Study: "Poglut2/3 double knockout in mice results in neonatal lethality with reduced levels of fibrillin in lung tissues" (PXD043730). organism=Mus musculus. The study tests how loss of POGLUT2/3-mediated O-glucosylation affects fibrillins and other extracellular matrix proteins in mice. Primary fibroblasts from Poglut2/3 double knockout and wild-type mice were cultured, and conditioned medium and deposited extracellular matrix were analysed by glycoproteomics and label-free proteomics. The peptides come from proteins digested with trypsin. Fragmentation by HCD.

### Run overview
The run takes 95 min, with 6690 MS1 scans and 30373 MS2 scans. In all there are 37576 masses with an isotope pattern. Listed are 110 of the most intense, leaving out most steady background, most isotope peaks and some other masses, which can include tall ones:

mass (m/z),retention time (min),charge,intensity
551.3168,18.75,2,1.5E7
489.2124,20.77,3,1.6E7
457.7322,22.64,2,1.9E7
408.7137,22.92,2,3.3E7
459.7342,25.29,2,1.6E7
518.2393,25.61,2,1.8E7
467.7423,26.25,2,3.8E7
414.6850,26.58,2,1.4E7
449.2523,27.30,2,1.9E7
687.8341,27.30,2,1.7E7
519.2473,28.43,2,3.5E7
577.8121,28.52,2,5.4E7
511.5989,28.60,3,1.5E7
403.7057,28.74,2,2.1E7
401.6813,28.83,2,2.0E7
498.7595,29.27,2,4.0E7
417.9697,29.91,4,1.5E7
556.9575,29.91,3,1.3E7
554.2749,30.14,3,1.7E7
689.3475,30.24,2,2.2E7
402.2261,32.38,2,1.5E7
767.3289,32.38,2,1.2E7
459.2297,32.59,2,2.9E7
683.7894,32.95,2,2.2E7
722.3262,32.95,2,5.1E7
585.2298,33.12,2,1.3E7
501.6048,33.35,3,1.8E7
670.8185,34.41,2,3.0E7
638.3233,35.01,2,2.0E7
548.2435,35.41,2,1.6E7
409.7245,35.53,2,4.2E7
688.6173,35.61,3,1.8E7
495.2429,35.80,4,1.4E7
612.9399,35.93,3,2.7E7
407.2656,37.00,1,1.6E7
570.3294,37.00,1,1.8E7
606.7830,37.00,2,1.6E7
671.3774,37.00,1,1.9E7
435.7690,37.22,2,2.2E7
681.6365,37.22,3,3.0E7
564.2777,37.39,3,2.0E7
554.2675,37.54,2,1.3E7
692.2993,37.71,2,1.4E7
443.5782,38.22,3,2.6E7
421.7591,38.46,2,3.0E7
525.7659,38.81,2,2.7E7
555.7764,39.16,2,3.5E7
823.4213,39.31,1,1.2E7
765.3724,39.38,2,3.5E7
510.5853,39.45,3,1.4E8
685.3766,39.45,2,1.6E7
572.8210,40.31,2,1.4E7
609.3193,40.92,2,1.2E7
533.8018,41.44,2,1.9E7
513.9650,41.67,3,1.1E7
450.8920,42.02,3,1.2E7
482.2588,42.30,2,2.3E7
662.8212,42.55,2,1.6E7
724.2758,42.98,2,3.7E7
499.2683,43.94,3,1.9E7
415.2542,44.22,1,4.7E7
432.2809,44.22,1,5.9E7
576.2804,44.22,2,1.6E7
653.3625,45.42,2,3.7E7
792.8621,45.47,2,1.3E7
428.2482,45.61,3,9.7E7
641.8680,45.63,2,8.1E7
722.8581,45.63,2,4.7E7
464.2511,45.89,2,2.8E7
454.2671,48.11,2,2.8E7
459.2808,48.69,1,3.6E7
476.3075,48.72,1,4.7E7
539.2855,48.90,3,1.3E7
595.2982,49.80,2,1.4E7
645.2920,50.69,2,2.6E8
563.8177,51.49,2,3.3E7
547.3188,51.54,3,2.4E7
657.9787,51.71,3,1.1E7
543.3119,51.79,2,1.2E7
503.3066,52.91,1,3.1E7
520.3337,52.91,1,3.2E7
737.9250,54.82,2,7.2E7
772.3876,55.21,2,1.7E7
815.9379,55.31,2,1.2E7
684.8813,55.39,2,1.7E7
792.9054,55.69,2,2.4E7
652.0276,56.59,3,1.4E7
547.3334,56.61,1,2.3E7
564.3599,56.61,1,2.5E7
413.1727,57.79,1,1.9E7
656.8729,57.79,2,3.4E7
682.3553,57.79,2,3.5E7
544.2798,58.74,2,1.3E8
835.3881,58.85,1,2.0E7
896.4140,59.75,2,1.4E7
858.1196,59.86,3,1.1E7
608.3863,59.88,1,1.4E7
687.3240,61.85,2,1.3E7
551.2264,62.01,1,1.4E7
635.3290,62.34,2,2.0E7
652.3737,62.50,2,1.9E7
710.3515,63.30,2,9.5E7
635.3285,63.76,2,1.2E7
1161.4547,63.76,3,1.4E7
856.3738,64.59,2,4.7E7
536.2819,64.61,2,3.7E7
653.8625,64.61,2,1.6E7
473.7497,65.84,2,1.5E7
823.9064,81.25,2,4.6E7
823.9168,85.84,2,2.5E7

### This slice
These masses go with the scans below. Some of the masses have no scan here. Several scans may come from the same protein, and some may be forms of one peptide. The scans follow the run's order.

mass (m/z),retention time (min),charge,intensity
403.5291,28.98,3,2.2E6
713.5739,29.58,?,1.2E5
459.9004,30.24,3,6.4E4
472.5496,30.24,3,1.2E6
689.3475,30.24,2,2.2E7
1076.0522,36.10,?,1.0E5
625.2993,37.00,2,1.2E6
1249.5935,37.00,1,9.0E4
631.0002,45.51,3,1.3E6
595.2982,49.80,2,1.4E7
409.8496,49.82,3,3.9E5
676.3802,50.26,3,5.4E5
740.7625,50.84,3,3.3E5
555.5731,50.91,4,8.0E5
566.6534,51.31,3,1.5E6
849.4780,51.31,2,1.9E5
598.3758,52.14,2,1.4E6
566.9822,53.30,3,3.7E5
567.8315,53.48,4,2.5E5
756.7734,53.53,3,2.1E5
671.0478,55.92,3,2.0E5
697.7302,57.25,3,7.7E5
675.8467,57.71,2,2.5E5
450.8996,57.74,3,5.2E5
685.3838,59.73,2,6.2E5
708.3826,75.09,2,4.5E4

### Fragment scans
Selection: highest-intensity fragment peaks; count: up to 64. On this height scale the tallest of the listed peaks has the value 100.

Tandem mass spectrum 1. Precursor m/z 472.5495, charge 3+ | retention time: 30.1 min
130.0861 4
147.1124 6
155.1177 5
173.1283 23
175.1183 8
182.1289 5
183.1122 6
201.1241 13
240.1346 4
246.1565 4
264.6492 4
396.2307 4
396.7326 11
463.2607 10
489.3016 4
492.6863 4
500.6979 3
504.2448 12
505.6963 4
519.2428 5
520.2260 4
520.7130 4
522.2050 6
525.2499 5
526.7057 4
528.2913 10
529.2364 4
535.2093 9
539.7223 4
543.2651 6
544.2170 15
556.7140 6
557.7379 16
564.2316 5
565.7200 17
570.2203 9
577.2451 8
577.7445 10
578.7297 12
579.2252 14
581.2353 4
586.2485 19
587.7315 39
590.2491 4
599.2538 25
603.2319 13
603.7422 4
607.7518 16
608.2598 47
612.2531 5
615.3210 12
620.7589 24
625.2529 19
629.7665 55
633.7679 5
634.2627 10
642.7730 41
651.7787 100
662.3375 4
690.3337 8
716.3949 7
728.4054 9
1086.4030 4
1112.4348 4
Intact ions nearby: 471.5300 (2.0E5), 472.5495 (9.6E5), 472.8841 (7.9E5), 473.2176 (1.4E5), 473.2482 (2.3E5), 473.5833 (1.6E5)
Possible identities:
1. ISTGGGETGETLQK + a calcium ion in place of two protons (+37.947 Da) (site open) [35%]
2. other [65%]
Protein: Periostin (Postn, Q62009), if the peptide is right
Fragment matches: y13(2+) = 651.7787; y12(2+) = 608.2598; y13-H2O(2+) = 642.7730; y12-H2O(2+) = 599.2538; a2 = 173.1283; y11(2+) = 557.7379; b2 = 201.1241; y1 = 147.1124; b2-H2O = 183.1122; y10-H2O(2+) = 520.2260; y1-NH3 = 130.0861; y10-NH3(2+) = 520.7130; y4 = 489.3016; y10(2+) = 529.2364

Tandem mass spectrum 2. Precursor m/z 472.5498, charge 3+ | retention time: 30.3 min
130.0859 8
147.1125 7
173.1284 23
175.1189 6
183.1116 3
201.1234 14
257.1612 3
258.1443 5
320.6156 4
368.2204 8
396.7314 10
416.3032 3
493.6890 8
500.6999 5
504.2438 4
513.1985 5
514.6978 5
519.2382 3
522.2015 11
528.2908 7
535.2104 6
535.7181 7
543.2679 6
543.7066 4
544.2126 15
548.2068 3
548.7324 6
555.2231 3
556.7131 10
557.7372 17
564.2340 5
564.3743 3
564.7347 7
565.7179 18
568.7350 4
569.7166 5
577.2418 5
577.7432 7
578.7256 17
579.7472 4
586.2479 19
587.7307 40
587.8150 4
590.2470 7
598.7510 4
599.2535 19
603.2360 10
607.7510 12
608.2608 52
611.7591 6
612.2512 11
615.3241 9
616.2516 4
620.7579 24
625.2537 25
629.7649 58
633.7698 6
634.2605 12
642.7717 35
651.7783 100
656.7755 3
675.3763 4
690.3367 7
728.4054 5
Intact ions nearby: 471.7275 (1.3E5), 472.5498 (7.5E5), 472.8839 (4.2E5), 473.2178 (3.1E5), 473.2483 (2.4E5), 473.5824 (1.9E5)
Possible identities:
1. ISTGGGETGETLQK, carrying a calcium ion in place of two protons (+37.947 Da) at an undetermined site [40%]
2. other [60%]
Protein: Periostin (Postn, Q62009), if the peptide is right
Fragment matches: y13(2+) = 651.7783; y12(2+) = 608.2608; y13-H2O(2+) = 642.7717; a2 = 173.1284; y12-H2O(2+) = 599.2535; y11(2+) = 557.7372; b2 = 201.1234; y1-NH3 = 130.0859; y1 = 147.1125; y11-H2O(2+) = 548.7324; y2-NH3 = 258.1443; b2-H2O = 183.1116; y2-H2O = 257.1612

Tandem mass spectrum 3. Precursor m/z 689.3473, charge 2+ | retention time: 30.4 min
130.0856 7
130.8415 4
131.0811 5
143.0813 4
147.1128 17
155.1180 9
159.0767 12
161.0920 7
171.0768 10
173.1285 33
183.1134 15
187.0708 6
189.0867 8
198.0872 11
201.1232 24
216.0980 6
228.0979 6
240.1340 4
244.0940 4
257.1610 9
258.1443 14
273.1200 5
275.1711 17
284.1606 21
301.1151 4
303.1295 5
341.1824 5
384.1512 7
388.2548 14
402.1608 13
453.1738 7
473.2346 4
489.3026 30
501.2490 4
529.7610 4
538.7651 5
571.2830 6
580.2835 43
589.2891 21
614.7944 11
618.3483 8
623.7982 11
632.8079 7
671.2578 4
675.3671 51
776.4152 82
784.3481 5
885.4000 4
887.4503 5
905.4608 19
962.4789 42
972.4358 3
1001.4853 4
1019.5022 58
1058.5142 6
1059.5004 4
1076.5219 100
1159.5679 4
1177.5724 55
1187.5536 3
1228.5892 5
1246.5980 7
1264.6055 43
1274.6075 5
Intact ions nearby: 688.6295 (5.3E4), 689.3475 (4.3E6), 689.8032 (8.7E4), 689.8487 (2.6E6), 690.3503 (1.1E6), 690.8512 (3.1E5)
Possible identities:
1. ISTGGGETGETLQK [99%]
Protein: Periostin (Postn, Q62009)
Fragment matches: y11 = 1076.5219; y7 = 776.4152; y10 = 1019.5022; y12 = 1177.5724; y6 = 675.3671; y12-H2O(2+) = 580.2835; y13 = 1264.6055; y9 = 962.4789; a2 = 173.1285; y4 = 489.3026; b2 = 201.1232; b3-H2O = 284.1606; y12(2+) = 589.2891; y8 = 905.4608; y2 = 275.1711; y1 = 147.1128; b2-H2O = 183.1134; y2-NH3 = 258.1443; y3 = 388.2548; internal TG = 159.0767; y13-H2O(2+) = 623.7982; internal TGG-H2O = 198.0872; internal ST-H2O = 171.0768; y2-H2O = 257.1610; y5 = 618.3483; internal ST = 189.0867; y13(2+) = 632.8079; y1-NH3 = 130.0856; internal ST-CO = 161.0920; y13-H2O = 1246.5980; internal GE = 187.0708; internal TGG = 216.0980; y11-H2O = 1058.5142; internal TGGG = 273.1200; y11(2+) = 538.7651; internal STGG = 303.1295; y8-H2O = 887.4503; internal TG-CO = 131.0811; b4-H2O = 341.1824; y12-H2O = 1159.5679; y11-H2O(2+) = 529.7610; y10-H2O(2+) = 501.2490; internal GGGE = 301.1151; y10-H2O = 1001.4853; internal GGE = 244.0940; b6 = 473.2346; y11-NH3 = 1059.5004; b11-H2O = 972.4358

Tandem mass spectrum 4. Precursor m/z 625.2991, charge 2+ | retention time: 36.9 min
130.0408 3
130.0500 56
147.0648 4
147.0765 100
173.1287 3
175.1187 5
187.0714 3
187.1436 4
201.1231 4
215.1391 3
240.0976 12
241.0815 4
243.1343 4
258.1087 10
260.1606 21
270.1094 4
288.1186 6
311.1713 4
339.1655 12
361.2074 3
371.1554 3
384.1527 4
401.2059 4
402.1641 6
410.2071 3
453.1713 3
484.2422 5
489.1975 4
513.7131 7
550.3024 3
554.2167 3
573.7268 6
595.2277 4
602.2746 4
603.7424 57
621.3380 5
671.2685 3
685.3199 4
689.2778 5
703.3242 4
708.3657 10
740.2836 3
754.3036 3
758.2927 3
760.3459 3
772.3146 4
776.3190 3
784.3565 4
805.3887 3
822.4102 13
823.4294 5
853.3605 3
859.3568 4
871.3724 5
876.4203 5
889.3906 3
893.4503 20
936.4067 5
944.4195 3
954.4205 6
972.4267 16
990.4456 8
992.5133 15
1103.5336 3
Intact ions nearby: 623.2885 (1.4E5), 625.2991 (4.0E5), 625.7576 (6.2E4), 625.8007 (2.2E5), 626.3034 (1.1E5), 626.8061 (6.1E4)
Relative to scan 3, this peptide measures about 128.10 Da lighter. Recurring here: that scan's b2. Moved by the same mass: scan 3's y2 to 147.0765 (y1 here), y3 to 260.1606 (y2 here), y4 to 361.2074 (y3 here).
Possible identities:
1. ISTGGGETGETLQ [99%]
Protein: Periostin (Postn, Q62009)
Fragment matches: y1 = 147.0765; y1-NH3 = 130.0500; y2 = 260.1606; b11-H2O = 972.4267; b11 = 990.4456; internal GET = 288.1186; b10-H2O = 871.3724; b2 = 201.1231; b8-H2O = 685.3199; internal GET-H2O = 270.1094; b7 = 602.2746; internal GETL = 401.2059; y2-NH3 = 243.1343; b8 = 703.3242; internal TL-CO = 187.1436; b10 = 889.3906; b9 = 760.3459; internal TL = 215.1391; internal GE = 187.0714; a2 = 173.1287; y3 = 361.2074

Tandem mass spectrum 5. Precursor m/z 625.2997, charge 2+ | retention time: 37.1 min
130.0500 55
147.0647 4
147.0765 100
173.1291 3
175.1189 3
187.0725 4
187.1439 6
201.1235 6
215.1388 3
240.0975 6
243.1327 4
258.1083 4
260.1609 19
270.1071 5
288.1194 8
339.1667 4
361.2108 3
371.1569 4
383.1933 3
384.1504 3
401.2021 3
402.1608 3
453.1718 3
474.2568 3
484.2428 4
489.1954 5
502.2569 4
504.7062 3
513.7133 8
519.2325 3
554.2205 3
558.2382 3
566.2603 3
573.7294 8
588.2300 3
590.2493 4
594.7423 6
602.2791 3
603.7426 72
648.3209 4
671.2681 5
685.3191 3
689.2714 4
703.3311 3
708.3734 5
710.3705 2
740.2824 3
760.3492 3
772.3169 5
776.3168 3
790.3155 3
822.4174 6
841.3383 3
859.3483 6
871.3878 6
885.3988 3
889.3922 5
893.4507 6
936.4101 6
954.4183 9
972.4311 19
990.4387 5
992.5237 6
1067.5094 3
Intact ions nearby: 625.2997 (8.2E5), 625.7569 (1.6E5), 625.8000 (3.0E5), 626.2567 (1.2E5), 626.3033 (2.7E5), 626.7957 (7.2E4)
The same precursor as scan 4 and at about the same time. Recurring here: scan 4's b7, b8, b9, b10, b11, y1, y2 and y3.
Possible identities:
1. ISTGGGETGETLQ [99%]
Protein: Periostin (Postn, Q62009)
Fragment matches: y1 = 147.0765; y1-NH3 = 130.0500; b11-H2O = 972.4311; y2 = 260.1609; internal GET = 288.1194; b10-H2O = 871.3878; b2 = 201.1235; internal TL-CO = 187.1439; b10 = 889.3922; b11 = 990.4387; internal GET-H2O = 270.1071; y6 = 648.3209; internal GE = 187.0725; y2-NH3 = 243.1327; y3 = 361.2108; a2 = 173.1291; b9 = 760.3492; b8 = 703.3311; b8-H2O = 685.3191; b7 = 602.2791; internal TL = 215.1388; internal GETL = 401.2021

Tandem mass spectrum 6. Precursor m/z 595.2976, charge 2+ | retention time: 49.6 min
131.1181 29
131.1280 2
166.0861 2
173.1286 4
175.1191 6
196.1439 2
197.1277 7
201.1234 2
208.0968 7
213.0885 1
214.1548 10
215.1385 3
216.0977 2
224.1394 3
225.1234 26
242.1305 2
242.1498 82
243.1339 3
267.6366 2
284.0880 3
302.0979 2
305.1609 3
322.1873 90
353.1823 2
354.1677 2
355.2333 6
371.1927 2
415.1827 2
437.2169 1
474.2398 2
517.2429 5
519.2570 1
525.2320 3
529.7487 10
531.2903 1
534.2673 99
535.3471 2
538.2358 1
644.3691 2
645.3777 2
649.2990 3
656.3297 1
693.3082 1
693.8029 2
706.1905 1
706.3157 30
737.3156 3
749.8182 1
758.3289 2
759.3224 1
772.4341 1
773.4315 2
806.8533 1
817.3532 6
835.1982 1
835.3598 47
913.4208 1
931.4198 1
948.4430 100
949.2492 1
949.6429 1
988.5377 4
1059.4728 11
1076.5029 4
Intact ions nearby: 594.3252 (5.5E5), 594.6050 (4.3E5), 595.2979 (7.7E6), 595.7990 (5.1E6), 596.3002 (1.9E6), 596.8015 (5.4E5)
Possible identities:
1. IQIEGDPDFR [99%]
Protein: Periostin (Postn, Q62009)
Fragment matches: y8 = 948.4430; y4 = 534.2673; y2 = 322.1873; b2 = 242.1498; y7 = 835.3598; y6 = 706.3157; b2-NH3 = 225.1234; y9-NH3 = 1059.4728; y9-H2O(2+) = 529.7487; a2 = 214.1548; b3 = 355.2333; y1 = 175.1191; y7-H2O = 817.3532; y4-NH3 = 517.2429; y9 = 1076.5029; b2-H2O = 224.1394; internal IE = 243.1339; y5 = 649.2990; y2-NH3 = 305.1609; internal IE-CO = 215.1385; internal EGD-H2O = 284.0880; internal EGD = 302.0979; internal QIE = 371.1927; internal IEGD = 415.1827; internal QIE-H2O = 353.1823; internal DP = 213.0885; y8-NH3 = 931.4198; y3 = 437.2169; b6 = 656.3297

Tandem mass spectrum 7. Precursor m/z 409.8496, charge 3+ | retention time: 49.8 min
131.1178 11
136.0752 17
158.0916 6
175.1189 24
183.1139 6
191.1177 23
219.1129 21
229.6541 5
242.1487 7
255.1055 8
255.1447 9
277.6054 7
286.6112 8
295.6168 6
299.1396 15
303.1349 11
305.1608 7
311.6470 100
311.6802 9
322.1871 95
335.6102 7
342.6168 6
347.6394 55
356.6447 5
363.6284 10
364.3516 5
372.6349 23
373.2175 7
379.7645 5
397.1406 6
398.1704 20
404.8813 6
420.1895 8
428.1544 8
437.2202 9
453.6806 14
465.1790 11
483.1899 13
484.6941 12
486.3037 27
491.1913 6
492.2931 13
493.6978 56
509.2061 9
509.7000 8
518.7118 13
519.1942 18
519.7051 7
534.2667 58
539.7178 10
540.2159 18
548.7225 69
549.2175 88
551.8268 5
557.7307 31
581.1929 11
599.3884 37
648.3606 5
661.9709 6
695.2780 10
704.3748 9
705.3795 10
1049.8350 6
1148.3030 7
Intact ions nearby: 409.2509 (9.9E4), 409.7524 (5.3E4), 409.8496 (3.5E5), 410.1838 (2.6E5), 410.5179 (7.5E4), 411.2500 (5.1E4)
Relative to scan 6, the neutral mass is about 37.95 Da heavier. The peaks in common include scan 6's b2, y1, y2 and y4.
Possible identities:
1. IQIEGDPDFR and a calcium ion in place of two protons (+37.947 Da), position not fixed by the fragments [90%]
Protein: Periostin (Postn, Q62009)
Fragment matches: y2 = 322.1871; y9-NH3(2+) = 549.2175; y9-H2O(2+) = 548.7225; y4 = 534.2667; y8(2+) = 493.6978; y9(2+) = 557.7307; y1 = 175.1189; y6(2+) = 372.6349; y3(2+) = 219.1129; y8-H2O(2+) = 484.6941; y6-H2O(2+) = 363.6284; y7-H2O(2+) = 428.1544; y3-NH3 = 420.1895; b2 = 242.1487; y5-NH3(2+) = 335.6102; y2-NH3 = 305.1608; y1-NH3 = 158.0916

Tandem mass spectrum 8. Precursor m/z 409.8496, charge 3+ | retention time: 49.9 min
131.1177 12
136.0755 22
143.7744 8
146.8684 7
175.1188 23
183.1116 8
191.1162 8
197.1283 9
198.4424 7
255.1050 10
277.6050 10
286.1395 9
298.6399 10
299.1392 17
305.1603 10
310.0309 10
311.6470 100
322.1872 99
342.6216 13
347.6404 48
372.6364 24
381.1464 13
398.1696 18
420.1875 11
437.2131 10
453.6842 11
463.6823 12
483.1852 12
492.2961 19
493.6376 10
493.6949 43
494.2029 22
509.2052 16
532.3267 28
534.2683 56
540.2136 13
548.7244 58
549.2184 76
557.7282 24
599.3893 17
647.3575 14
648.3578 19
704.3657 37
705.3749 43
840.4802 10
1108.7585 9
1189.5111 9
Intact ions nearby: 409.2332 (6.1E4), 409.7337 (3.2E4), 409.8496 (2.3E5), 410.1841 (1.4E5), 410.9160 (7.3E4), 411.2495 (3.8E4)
The same precursor as scan 7 and at about the same time. The peaks in common include scan 7's y1, y2, y4, y6(2+), y8(2+) and y9(2+).
Possible identities:
1. IQIEGDPDFR plus a calcium ion in place of two protons (+37.947 Da), site not determined [90%]
Protein: Periostin (Postn, Q62009)
Fragment matches: y2 = 322.1872; y9-NH3(2+) = 549.2184; y9-H2O(2+) = 548.7244; y4 = 534.2683; y8(2+) = 493.6949; y6(2+) = 372.6364; y9(2+) = 557.7282; y1 = 175.1188; y3-NH3 = 420.1875; y3 = 437.2131; y2-NH3 = 305.1603

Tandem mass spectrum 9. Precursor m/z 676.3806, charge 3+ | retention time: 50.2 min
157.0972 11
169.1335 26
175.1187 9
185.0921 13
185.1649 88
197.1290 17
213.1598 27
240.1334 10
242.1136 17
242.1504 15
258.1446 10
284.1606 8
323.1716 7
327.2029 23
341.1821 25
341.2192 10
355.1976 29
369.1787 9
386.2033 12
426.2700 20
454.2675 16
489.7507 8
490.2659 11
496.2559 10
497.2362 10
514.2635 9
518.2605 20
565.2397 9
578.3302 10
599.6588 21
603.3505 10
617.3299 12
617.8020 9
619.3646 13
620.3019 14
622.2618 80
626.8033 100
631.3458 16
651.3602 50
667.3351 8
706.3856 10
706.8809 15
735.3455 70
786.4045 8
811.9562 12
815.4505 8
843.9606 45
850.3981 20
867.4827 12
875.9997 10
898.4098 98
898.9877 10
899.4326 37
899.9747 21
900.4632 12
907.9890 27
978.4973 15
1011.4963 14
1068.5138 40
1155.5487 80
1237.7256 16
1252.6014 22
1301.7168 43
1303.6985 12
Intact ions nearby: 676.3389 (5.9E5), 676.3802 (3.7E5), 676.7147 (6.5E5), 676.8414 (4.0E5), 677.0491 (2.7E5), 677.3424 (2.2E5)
Possible identities:
1. VIQGSLQPIIKTEGPAM(ox)TK [90%]
Protein: Periostin (Postn, Q62009)
Fragment matches: a2 = 185.1649; y12(2+) = 651.3602; y16(2+) = 843.9606; y12 = 1301.7168; y17(2+) = 907.9890; b2 = 213.1598; y8 = 850.3981; y12-CH4SO = 1237.7256; y13-NH3(2+) = 706.8809; y9 = 978.4973; y6 = 620.3019; y12-CH4SO(2+) = 619.3646; y16-CH4SO(2+) = 811.9562; internal IQGS = 386.2033; y13-H2O(2+) = 706.3856; y17-H2O(2+) = 898.9877; b3 = 341.2192; internal GSL-H2O = 240.1334; internal GSL = 258.1446; y8-CH4SO = 786.4045; y15(2+) = 815.4505; y9(2+) = 489.7507
Looks chimeric with: VPSGLYLGTC(cam)ER, charge 2, m/z 676.34; its peaks: y1 = 175.1187; b2 = 197.1290; b3 = 284.1606; b4 = 341.1821; b5 = 454.2675; y4 = 565.2397; b6 = 617.3299; y5 = 622.2618; y6 = 735.3455; y7 = 898.4098; y8 = 1011.4963; y9 = 1068.5138; y10 = 1155.5487; y11 = 1252.6014

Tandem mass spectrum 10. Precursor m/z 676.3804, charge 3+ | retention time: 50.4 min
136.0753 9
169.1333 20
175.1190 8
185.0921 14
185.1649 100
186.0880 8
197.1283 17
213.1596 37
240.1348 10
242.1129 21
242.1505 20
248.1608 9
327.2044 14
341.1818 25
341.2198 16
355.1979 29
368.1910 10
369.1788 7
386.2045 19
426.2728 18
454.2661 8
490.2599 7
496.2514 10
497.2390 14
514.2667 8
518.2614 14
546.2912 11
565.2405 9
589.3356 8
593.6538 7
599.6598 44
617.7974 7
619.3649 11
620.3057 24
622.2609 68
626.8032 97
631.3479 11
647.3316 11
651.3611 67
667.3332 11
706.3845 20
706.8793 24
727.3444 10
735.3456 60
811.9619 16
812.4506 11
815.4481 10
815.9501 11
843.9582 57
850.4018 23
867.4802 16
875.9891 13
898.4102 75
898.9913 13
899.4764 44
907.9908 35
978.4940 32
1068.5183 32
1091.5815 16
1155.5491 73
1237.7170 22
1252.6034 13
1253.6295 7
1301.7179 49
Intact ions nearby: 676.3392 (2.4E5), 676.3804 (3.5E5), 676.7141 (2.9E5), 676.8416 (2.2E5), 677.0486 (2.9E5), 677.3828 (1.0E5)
Same precursor as scan 9 and at about the same time. The peaks in common include scan 9's y6, y8, y9, y12, y12(2+), y15(2+), y16(2+) and y17(2+).
Possible identities:
1. VIQGSLQPIIKTEGPAM(ox)TK [99%]
Protein: Periostin (Postn, Q62009)
Fragment matches: a2 = 185.1649; y12(2+) = 651.3611; y16(2+) = 843.9582; y12 = 1301.7179; y17-NH3(2+) = 899.4764; b2 = 213.1596; y17(2+) = 907.9908; y9 = 978.4940; y6 = 620.3057; y13-NH3(2+) = 706.8793; y8 = 850.4018; y12-CH4SO = 1237.7170; y13-H2O(2+) = 706.3845; internal IQGS = 386.2045; y10 = 1091.5815; b3 = 341.2198; y16-CH4SO(2+) = 811.9619; y17-H2O(2+) = 898.9913; y17-CH4SO(2+) = 875.9891; y15(2+)+i = 815.9501; y10(2+) = 546.2912; y12-CH4SO(2+) = 619.3649; y15(2+) = 815.4481; y2 = 248.1608
Looks chimeric with: VPSGLYLGTC(cam)ER, charge 2, m/z 676.34; its peaks: y1 = 175.1190; b2 = 197.1283; b4 = 341.1818; b5 = 454.2661; y4 = 565.2405; y5 = 622.2609; y6 = 735.3456; y7 = 898.4102; y9 = 1068.5183; y10 = 1155.5491; y11 = 1252.6034

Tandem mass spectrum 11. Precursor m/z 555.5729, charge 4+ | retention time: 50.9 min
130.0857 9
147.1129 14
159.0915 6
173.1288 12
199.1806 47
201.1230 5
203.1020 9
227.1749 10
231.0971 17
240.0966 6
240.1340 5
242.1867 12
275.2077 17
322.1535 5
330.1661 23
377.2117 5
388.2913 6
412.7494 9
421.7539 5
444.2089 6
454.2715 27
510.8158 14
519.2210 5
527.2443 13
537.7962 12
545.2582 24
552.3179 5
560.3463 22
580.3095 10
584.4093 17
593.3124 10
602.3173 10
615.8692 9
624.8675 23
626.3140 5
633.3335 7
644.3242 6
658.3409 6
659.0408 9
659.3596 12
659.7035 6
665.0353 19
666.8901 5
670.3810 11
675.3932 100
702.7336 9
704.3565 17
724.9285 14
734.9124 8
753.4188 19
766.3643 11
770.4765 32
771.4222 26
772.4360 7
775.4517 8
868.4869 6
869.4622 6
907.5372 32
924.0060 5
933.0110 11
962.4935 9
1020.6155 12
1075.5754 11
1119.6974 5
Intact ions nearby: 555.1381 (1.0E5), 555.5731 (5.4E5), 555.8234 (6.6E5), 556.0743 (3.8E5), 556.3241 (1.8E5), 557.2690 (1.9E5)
Possible identities:
1. LIKEGETVTEVIHGEPVIKK [99%]
Protein: Periostin (Postn, Q62009)
Fragment matches: y12(2+) = 675.3932; a2 = 199.1806; y8 = 907.5372; y7 = 770.4765; y8(2+) = 454.2715; b7 = 771.4222; internal ETV = 330.1661; y11(2+) = 624.8675; y10(2+) = 560.3463; b7-H2O = 753.4188; y18(3+) = 665.0353; internal ET = 231.0971; y5 = 584.4093; y2 = 275.2077; y9(2+) = 510.8158; y1 = 147.1129; y13(2+) = 724.9285; internal IK = 242.1867; y9 = 1020.6155; internal TV-CO = 173.1288; y17(2+) = 933.0110; b6 = 670.3810; b2 = 227.1749; y1-NH3 = 130.0857; y11-H2O(2+) = 615.8692; y19(3+) = 702.7336; internal ET-CO = 203.1020; y14(2+) = 775.4517; internal KEGE = 444.2089; y16(2+) = 868.4869; y3 = 388.2913; y10 = 1119.6974; b7-H2O(2+) = 377.2117; internal TV = 201.1230; y17-H2O(2+) = 924.0060; y12-NH3(2+) = 666.8901

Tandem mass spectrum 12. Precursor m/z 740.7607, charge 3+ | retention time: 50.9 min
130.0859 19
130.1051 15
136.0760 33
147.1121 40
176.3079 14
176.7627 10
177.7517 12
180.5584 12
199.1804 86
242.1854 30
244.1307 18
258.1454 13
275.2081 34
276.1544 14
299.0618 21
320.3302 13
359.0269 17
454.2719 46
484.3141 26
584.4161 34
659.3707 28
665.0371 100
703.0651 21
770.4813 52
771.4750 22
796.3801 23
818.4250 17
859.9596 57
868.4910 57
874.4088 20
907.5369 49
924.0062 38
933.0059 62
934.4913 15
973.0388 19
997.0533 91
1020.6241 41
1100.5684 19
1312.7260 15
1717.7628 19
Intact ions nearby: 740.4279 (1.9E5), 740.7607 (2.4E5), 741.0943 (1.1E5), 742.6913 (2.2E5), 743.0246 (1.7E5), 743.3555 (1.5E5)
Possible identities:
1. LIKEGETVTEVIHGEPVIKK with an M+1 precursor [99%]
Protein: Periostin (Postn, Q62009)
Fragment matches: y18(3+) = 665.0371; y18(2+) = 997.0533; a2 = 199.1804; y17(2+) = 933.0059; y16-NH3(2+) = 859.9596; y16(2+) = 868.4910; y7 = 770.4813; y8 = 907.5369; y8(2+) = 454.2719; y9 = 1020.6241; y1 = 147.1121; y17-H2O(2+) = 924.0062; y2 = 275.2081; y5 = 584.4161; internal IK = 242.1854; b4 = 484.3141; b18(2+) = 973.0388; y1-NH3 = 130.0859; b10 = 1100.5684; b15(2+) = 818.4250; b12 = 1312.7260; internal KE = 258.1454

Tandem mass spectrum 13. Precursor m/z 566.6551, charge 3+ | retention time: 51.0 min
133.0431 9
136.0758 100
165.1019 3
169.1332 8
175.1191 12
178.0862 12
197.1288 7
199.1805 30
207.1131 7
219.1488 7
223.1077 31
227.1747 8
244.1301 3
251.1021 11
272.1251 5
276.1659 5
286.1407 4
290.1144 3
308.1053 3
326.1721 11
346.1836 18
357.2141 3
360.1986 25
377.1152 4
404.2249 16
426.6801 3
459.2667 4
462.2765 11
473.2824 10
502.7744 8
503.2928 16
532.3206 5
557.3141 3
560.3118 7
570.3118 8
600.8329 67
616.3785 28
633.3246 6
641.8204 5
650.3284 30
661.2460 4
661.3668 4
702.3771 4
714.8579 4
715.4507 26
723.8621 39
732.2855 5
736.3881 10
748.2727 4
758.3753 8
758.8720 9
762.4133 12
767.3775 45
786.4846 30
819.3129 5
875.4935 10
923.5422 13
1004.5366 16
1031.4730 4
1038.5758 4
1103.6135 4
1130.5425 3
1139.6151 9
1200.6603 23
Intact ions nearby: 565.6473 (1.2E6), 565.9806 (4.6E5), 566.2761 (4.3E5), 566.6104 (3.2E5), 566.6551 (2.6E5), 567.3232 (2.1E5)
Possible identities:
1. IIDGVPVEITEKQTR [99%]
Protein: Periostin (Postn, Q62009)
Fragment matches: y10(2+) = 600.8329; a2 = 199.1805; y10 = 1200.6603; y8 = 1004.5366; y3 = 404.2249; y1 = 175.1191; y6 = 762.4133; internal PVE = 326.1721; y7 = 875.4935; y13(2+) = 736.3881; y8(2+) = 502.7744; b2 = 227.1747; y2 = 276.1659; y4 = 532.3206; internal DGV = 272.1251; y9 = 1103.6135; y5 = 661.3668; internal IDG = 286.1407
Looks chimeric with: YSFC(cam)TDHAVLVQTR, charge 3, m/z 566.28; its peaks: b2 = 251.1021; y4 = 503.2928; y5 = 616.3785; y6 = 715.4507; y7 = 786.4846; y8 = 923.5422; y9 = 1038.5758; y10 = 1139.6151

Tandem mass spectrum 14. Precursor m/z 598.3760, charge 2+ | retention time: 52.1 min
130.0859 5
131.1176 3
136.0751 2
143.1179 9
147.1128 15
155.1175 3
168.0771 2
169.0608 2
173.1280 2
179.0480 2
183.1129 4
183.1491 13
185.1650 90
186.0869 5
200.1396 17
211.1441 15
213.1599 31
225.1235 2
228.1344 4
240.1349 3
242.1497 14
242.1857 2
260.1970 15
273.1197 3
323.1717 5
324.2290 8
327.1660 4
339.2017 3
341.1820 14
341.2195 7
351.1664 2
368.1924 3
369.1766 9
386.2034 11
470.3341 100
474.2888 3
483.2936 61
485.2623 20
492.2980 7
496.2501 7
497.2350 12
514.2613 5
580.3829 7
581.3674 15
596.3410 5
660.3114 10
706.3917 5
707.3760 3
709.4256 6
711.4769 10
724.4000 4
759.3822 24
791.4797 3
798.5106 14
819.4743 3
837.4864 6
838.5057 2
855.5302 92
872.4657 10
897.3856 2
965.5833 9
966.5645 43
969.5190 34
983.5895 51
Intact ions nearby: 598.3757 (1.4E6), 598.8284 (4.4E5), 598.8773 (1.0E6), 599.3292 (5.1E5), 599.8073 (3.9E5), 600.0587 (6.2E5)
Against scan 10, the neutral mass is about 831.38 Da lighter. The peaks in common include scan 10's b2 and b3. Moved by the same mass, divided by the ion's charge: that scan's y9 to 147.1128 (y1 here), y10 to 260.1970 (y2 here), y12 to 470.3341 (y4 here), y17(2+) to 492.2980 (y9(2+) here).
Possible identities:
1. VIQGSLQPIIK [99%]
Protein: Periostin (Postn, Q62009)
Fragment matches: y4 = 470.3341; y8 = 855.5302; a2 = 185.1650; y9-H2O(2+) = 483.2936; y9 = 983.5895; y9-NH3 = 966.5645; b2 = 213.1599; y1 = 147.1128; y2 = 260.1970; y5-NH3 = 581.3674; internal PI = 211.1441; y7 = 798.5106; internal IQ = 242.1497; internal PI-CO = 183.1491; internal IQGS = 386.2034; y6 = 711.4769; y9-H2O = 965.5833; internal PII = 324.2290; b3 = 341.2195; y9(2+) = 492.2980; internal QG = 186.0869; y1-NH3 = 130.0859; internal QGS = 273.1197; internal LQP = 339.2017; y8-NH3 = 838.5057; y2-H2O = 242.1857

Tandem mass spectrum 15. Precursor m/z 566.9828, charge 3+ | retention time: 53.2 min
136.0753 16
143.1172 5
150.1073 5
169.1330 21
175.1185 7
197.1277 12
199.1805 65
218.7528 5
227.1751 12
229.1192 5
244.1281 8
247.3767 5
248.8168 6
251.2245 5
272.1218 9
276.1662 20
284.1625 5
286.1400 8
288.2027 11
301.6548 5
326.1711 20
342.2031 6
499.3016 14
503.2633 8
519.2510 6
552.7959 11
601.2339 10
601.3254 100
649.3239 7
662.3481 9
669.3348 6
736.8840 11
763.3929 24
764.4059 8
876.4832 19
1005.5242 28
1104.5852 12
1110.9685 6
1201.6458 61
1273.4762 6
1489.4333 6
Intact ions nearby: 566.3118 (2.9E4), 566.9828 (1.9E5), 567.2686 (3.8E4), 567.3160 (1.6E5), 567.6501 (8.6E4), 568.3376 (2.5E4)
Compared with scan 13, the neutral mass is about 0.98 Da heavier. The peaks in common include that scan's b2, y1 and y2. Moved by the same mass, divided by the ion's charge: that scan's y5 to 662.3481, y6 to 763.3929, y7 to 876.4832, y8 to 1005.5242, y8(2+) to 503.2633.
Possible identities:
1. IIDGVPVEITEKQ(deam)TR [98%]
Protein: Periostin (Postn, Q62009)
Fragment matches: y10(2+) = 601.3254; a2 = 199.1805; y10 = 1201.6458; y8 = 1005.5242; y6 = 763.3929; internal VP-CO = 169.1330; y2 = 276.1662; internal PVE = 326.1711; y7 = 876.4832; y9 = 1104.5852; internal VP = 197.1277; b2 = 227.1751; y9(2+) = 552.7959; y13(2+) = 736.8840; internal DGV = 272.1218; y5 = 662.3481; y8(2+) = 503.2633; internal IDG = 286.1400; y1 = 175.1185; b3 = 342.2031; internal ID = 229.1192

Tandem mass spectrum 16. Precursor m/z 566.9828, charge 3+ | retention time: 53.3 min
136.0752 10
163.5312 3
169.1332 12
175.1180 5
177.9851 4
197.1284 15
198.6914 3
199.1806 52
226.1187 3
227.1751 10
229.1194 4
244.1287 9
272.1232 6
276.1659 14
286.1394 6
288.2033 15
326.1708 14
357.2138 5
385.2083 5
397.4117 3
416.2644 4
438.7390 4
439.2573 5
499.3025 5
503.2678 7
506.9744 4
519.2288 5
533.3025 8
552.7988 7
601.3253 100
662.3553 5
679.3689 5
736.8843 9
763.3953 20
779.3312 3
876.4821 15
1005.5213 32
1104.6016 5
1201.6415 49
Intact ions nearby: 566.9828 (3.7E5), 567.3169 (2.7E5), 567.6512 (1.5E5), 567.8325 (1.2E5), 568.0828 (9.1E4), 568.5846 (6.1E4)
The same precursor as scan 15 and at about the same time. The peaks in common include scan 15's y7, y8, y8(2+), y9, y9(2+), y10, y10(2+) and y13(2+).
Possible identities:
1. IIDGVPVEITEKQ(deam)TR [99%]
Protein: Periostin (Postn, Q62009)
Fragment matches: y10(2+) = 601.3253; a2 = 199.1806; y10 = 1201.6415; y8 = 1005.5213; y6 = 763.3953; y7 = 876.4821; internal VP = 197.1284; y2 = 276.1659; internal PVE = 326.1708; internal VP-CO = 169.1332; b2 = 227.1751; y13(2+) = 736.8843; y4 = 533.3025; y8(2+) = 503.2678; y9(2+) = 552.7988; internal DGV = 272.1232; internal IDG = 286.1394; internal IDGV = 385.2083; y9 = 1104.6016; internal PVEI = 439.2573; y12(2+) = 679.3689; y5 = 662.3553; y1 = 175.1180; internal ID = 229.1194; y7(2+) = 438.7390

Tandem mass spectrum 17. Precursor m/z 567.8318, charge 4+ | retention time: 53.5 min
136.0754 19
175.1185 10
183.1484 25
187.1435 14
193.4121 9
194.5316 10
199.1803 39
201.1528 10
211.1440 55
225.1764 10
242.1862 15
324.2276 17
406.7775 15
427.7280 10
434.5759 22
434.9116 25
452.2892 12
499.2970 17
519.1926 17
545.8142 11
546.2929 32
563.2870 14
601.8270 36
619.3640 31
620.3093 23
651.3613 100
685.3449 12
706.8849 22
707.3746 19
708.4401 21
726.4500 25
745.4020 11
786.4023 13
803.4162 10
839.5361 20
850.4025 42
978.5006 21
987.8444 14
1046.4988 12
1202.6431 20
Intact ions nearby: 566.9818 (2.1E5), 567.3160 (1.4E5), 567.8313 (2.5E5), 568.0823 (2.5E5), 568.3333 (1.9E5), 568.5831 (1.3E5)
Compared with scan 9, this peptide measures about 241.18 Da heavier. Shared peaks include that scan's y6, y8, y9 and y12(2+).
Possible identities:
1. IKVIQGSLQPIIKTEGPAM(ox)TK [90%]
Protein: Periostin (Postn, Q62009)
Fragment matches: y12(2+) = 651.3613; internal PI = 211.1440; y8 = 850.4025; y10(2+) = 546.2929; y12-CH4SO(2+) = 619.3640; b7 = 726.4500; y12(3+)+i = 434.9116; internal PI-CO = 183.1484; y6 = 620.3093; y13-NH3(2+) = 706.8849; y12(3+) = 434.5759; b7-H2O = 708.4401; y9 = 978.5006; b8 = 839.5361; b3-NH3 = 324.2276; b2 = 242.1862; y5 = 563.2870; y8-CH4SO = 786.4023; internal LQPI = 452.2892

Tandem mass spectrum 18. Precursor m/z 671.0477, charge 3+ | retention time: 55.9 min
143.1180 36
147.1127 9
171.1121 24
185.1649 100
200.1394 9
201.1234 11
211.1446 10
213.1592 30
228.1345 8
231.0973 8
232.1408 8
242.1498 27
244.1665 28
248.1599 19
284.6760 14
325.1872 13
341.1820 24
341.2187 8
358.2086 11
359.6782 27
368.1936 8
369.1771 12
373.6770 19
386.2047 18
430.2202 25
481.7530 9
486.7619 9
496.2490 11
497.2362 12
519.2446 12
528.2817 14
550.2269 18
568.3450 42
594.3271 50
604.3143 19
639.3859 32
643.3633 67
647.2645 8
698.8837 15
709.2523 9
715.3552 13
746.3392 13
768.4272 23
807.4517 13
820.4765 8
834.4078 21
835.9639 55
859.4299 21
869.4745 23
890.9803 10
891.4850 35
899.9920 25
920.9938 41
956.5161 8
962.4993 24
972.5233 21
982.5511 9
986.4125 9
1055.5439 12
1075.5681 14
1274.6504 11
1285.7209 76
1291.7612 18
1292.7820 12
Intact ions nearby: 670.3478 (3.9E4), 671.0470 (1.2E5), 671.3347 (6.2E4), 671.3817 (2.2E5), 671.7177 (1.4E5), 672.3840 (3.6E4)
Against scan 10, the neutral mass is about 16.00 Da lighter. Shared peaks include that scan's b2, b3 and y2. Shifted by that mass, divided by the ion's charge: that scan's y6 to 604.3143, y8 to 834.4078, y9 to 962.4993, y12 to 1285.7209, y12(2+) to 643.3633.
Possible identities:
1. VIQGSLQPIIKTEGPAMTK [99%]
Protein: Periostin (Postn, Q62009)
Fragment matches: a2 = 185.1649; y12 = 1285.7209; y12(2+) = 643.3633; y16(2+) = 835.9639; y17-NH3(2+) = 891.4850; b2 = 213.1592; internal IQ = 242.1498; y17(2+) = 899.9920; y9 = 962.4993; y8 = 834.4078; y2 = 248.1599; y6 = 604.3143; internal IQGS = 386.2047; y13-NH3(2+) = 698.8837; y15(2+) = 807.4517; internal SL = 201.1234; internal PI = 211.1446; y17-H2O(2+) = 890.9803; y1 = 147.1127; y9(2+) = 481.7530; internal TE = 231.0973; b3 = 341.2187

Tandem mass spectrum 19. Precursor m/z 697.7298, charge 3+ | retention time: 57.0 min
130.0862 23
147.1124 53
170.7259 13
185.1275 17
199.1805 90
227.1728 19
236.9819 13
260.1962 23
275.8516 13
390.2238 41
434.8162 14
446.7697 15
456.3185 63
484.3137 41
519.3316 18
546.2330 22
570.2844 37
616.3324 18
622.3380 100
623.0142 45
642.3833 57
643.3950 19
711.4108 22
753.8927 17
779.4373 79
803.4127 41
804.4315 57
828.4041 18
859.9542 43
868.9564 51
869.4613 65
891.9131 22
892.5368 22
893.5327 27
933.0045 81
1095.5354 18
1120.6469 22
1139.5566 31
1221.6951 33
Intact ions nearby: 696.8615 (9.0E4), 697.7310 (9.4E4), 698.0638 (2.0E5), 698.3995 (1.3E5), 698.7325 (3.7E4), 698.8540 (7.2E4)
Relative to scan 11, this peptide measures about 128.09 Da lighter. Shared peaks include scan 11's b2 and y1. Moved by the same mass, divided by the ion's charge: that scan's y3 to 260.1962 (y2 here), y5 to 456.3185 (y4 here), y7 to 642.3833 (y6 here), y8 to 779.4373 (y7 here), y8(2+) to 390.2238 (y7(2+) here).
Possible identities:
1. LIKEGETVTEVIHGEPVIK [99%]
Protein: Periostin (Postn, Q62009)
Fragment matches: y17(3+) = 622.3380; a2 = 199.1805; y17(2+) = 933.0045; y7 = 779.4373; y16(2+)+i = 869.4613; y4 = 456.3185; y6 = 642.3833; y15(2+) = 804.4315; y1 = 147.1124; y16(2+) = 868.9564; y16-H2O(2+) = 859.9542; b4 = 484.3137; y7(2+) = 390.2238; y11 = 1221.6951; y2 = 260.1962; y1-NH3 = 130.0862; y8 = 892.5368; y13(2+) = 711.4108; y10 = 1120.6469; b2 = 227.1728; y8(2+) = 446.7697

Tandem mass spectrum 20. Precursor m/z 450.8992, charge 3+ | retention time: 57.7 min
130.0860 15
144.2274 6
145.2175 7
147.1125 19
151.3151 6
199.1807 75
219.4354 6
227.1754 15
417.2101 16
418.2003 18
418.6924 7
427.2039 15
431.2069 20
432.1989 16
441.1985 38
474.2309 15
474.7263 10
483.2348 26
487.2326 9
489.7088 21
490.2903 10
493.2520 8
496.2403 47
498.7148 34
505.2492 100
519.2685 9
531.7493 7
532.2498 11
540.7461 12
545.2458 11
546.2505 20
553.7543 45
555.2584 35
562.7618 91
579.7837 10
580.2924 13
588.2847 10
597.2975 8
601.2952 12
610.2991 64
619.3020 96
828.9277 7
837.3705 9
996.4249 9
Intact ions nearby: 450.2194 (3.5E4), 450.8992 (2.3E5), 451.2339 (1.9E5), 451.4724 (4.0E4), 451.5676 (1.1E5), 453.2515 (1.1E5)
Compared with scan 13, this peptide measures about 347.27 Da lighter. Shared peaks include that scan's b2. Moved by the same mass, divided by the ion's charge: scan 13's y10(2+) to 427.2039 (y7(2+) here), y13(2+) to 562.7618 (y10(2+) here).
Possible identities:
1. IIDGVPVEITEK plus a calcium ion in place of two protons (+37.947 Da), site not determined [90%]
Protein: Periostin (Postn, Q62009)
Fragment matches: y9(2+) = 505.2492; y11(2+) = 619.3020; y10(2+) = 562.7618; a2 = 199.1807; y11-H2O(2+) = 610.2991; y9-H2O(2+) = 496.2403; y10-H2O(2+) = 553.7543; y1 = 147.1125; y7-H2O(2+) = 418.2003; y7(2+) = 427.2039; y1-NH3 = 130.0860; b2 = 227.1754; y4 = 490.2903; y7-NH3(2+) = 418.6924

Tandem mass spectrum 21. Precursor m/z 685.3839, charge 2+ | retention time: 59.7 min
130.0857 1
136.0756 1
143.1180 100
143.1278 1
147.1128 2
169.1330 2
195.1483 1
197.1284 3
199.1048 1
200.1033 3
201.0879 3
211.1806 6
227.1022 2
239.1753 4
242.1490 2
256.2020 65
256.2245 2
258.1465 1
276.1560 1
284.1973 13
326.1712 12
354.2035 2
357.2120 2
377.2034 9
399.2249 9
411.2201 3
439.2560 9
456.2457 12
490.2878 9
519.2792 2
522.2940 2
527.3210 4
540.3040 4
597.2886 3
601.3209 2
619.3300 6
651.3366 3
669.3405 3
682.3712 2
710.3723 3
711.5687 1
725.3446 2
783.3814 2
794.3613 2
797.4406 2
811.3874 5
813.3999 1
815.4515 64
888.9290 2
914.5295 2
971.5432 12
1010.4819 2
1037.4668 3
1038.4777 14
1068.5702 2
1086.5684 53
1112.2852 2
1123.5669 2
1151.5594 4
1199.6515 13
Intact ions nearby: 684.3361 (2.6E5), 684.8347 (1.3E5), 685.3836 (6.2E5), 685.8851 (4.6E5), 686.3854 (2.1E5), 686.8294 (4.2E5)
Possible identities:
1. (cam)-IIDGVPVEITEK [85%]
2. other [15%]
Protein: Periostin (Postn, Q62009)
Fragment matches: a1 = 143.1180; a2 = 256.2020; y7 = 815.4515; y10 = 1086.5684; b2 = 284.1973; y11 = 1199.6515; internal PVE = 326.1712; b4 = 456.2457; y9 = 971.5432; internal PVEI = 439.2560; y4 = 490.2878; b3 = 399.2249; y3 = 377.2034; y5 = 619.3300; internal PVEIT = 540.3040; internal VP = 197.1284; y1 = 147.1128; internal VP-CO = 169.1330; y7-H2O = 797.4406; y5-H2O = 601.3209; y2-H2O = 258.1465; y1-NH3 = 130.0857; y2 = 276.1560

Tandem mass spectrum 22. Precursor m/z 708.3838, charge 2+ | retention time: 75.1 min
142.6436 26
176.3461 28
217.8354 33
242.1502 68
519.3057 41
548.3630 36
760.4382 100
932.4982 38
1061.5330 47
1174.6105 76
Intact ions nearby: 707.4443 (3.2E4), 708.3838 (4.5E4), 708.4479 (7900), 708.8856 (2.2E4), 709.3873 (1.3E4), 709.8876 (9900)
Compared with scan 6, the neutral mass is about 226.17 Da heavier. Recurring here: that scan's b2. Shifted by that mass: scan 6's y2 to 548.3630 (y4 here), y4 to 760.4382 (y6 here), y6 to 932.4982 (y8 here), y7 to 1061.5330 (y9 here), y8 to 1174.6105 (y10 here).
Possible identities:
1. IQIEGDPDFRLI [90%]
Protein: Periostin (Postn, Q62009)
Fragment matches: y6 = 760.4382; y10 = 1174.6105; b2 = 242.1502; y9 = 1061.5330; y8 = 932.4982; y4 = 548.3630

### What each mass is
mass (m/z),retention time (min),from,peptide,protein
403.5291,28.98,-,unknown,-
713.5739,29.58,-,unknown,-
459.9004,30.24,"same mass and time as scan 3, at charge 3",ISTGGGETGETLQK,Postn
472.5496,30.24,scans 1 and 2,ISTGGGETGETLQK with a calcium ion in place of two protons (+37.947 Da) (unlocalised) (only a guess),"Postn, if the peptide is right"
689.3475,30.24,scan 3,ISTGGGETGETLQK,Postn
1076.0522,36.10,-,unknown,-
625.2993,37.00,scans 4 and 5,ISTGGGETGETLQ,Postn
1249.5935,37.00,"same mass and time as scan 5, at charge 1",ISTGGGETGETLQ,Postn
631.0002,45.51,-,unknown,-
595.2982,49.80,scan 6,IQIEGDPDFR,Postn
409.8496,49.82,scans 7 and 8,"IQIEGDPDFR, carrying a calcium ion in place of two protons (+37.947 Da) at an undetermined site",Postn
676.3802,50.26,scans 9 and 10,VIQGSLQPIIKTEGPAM(ox)TK,Postn
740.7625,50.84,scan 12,LIKEGETVTEVIHGEPVIKK with an M+1 precursor,Postn
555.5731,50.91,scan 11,LIKEGETVTEVIHGEPVIKK,Postn
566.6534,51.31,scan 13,IIDGVPVEITEKQTR,Postn
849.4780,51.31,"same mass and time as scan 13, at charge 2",IIDGVPVEITEKQTR,Postn
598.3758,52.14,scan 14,VIQGSLQPIIK,Postn
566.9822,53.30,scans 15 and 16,IIDGVPVEITEKQ(deam)TR,Postn
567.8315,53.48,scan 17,IKVIQGSLQPIIKTEGPAM(ox)TK,Postn
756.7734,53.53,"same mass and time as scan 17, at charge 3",IKVIQGSLQPIIKTEGPAM(ox)TK,Postn
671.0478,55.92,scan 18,VIQGSLQPIIKTEGPAMTK,Postn
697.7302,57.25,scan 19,LIKEGETVTEVIHGEPVIK,Postn
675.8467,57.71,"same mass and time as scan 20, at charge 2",IIDGVPVEITEK with a calcium ion in place of two protons (+37.947 Da); the site is not settled,Postn
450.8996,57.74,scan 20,"IIDGVPVEITEK, carrying a calcium ion in place of two protons (+37.947 Da) at an undetermined site",Postn
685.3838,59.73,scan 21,(cam)-IIDGVPVEITEK,Postn
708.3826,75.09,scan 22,IQIEGDPDFRLI,Postn

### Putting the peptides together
- Scans 3, 4, 5, 6, 7, 8, 9, 10, 11, 12, 13, 14, 15, 16, 17, 18, 19, 20, 21 and 22: 11 peptides of Periostin (Postn, Q62009). These scans cover residues 684-734, 738-752 and 767-780 of its 838 residues. Scans 1 and 2 may belong here too.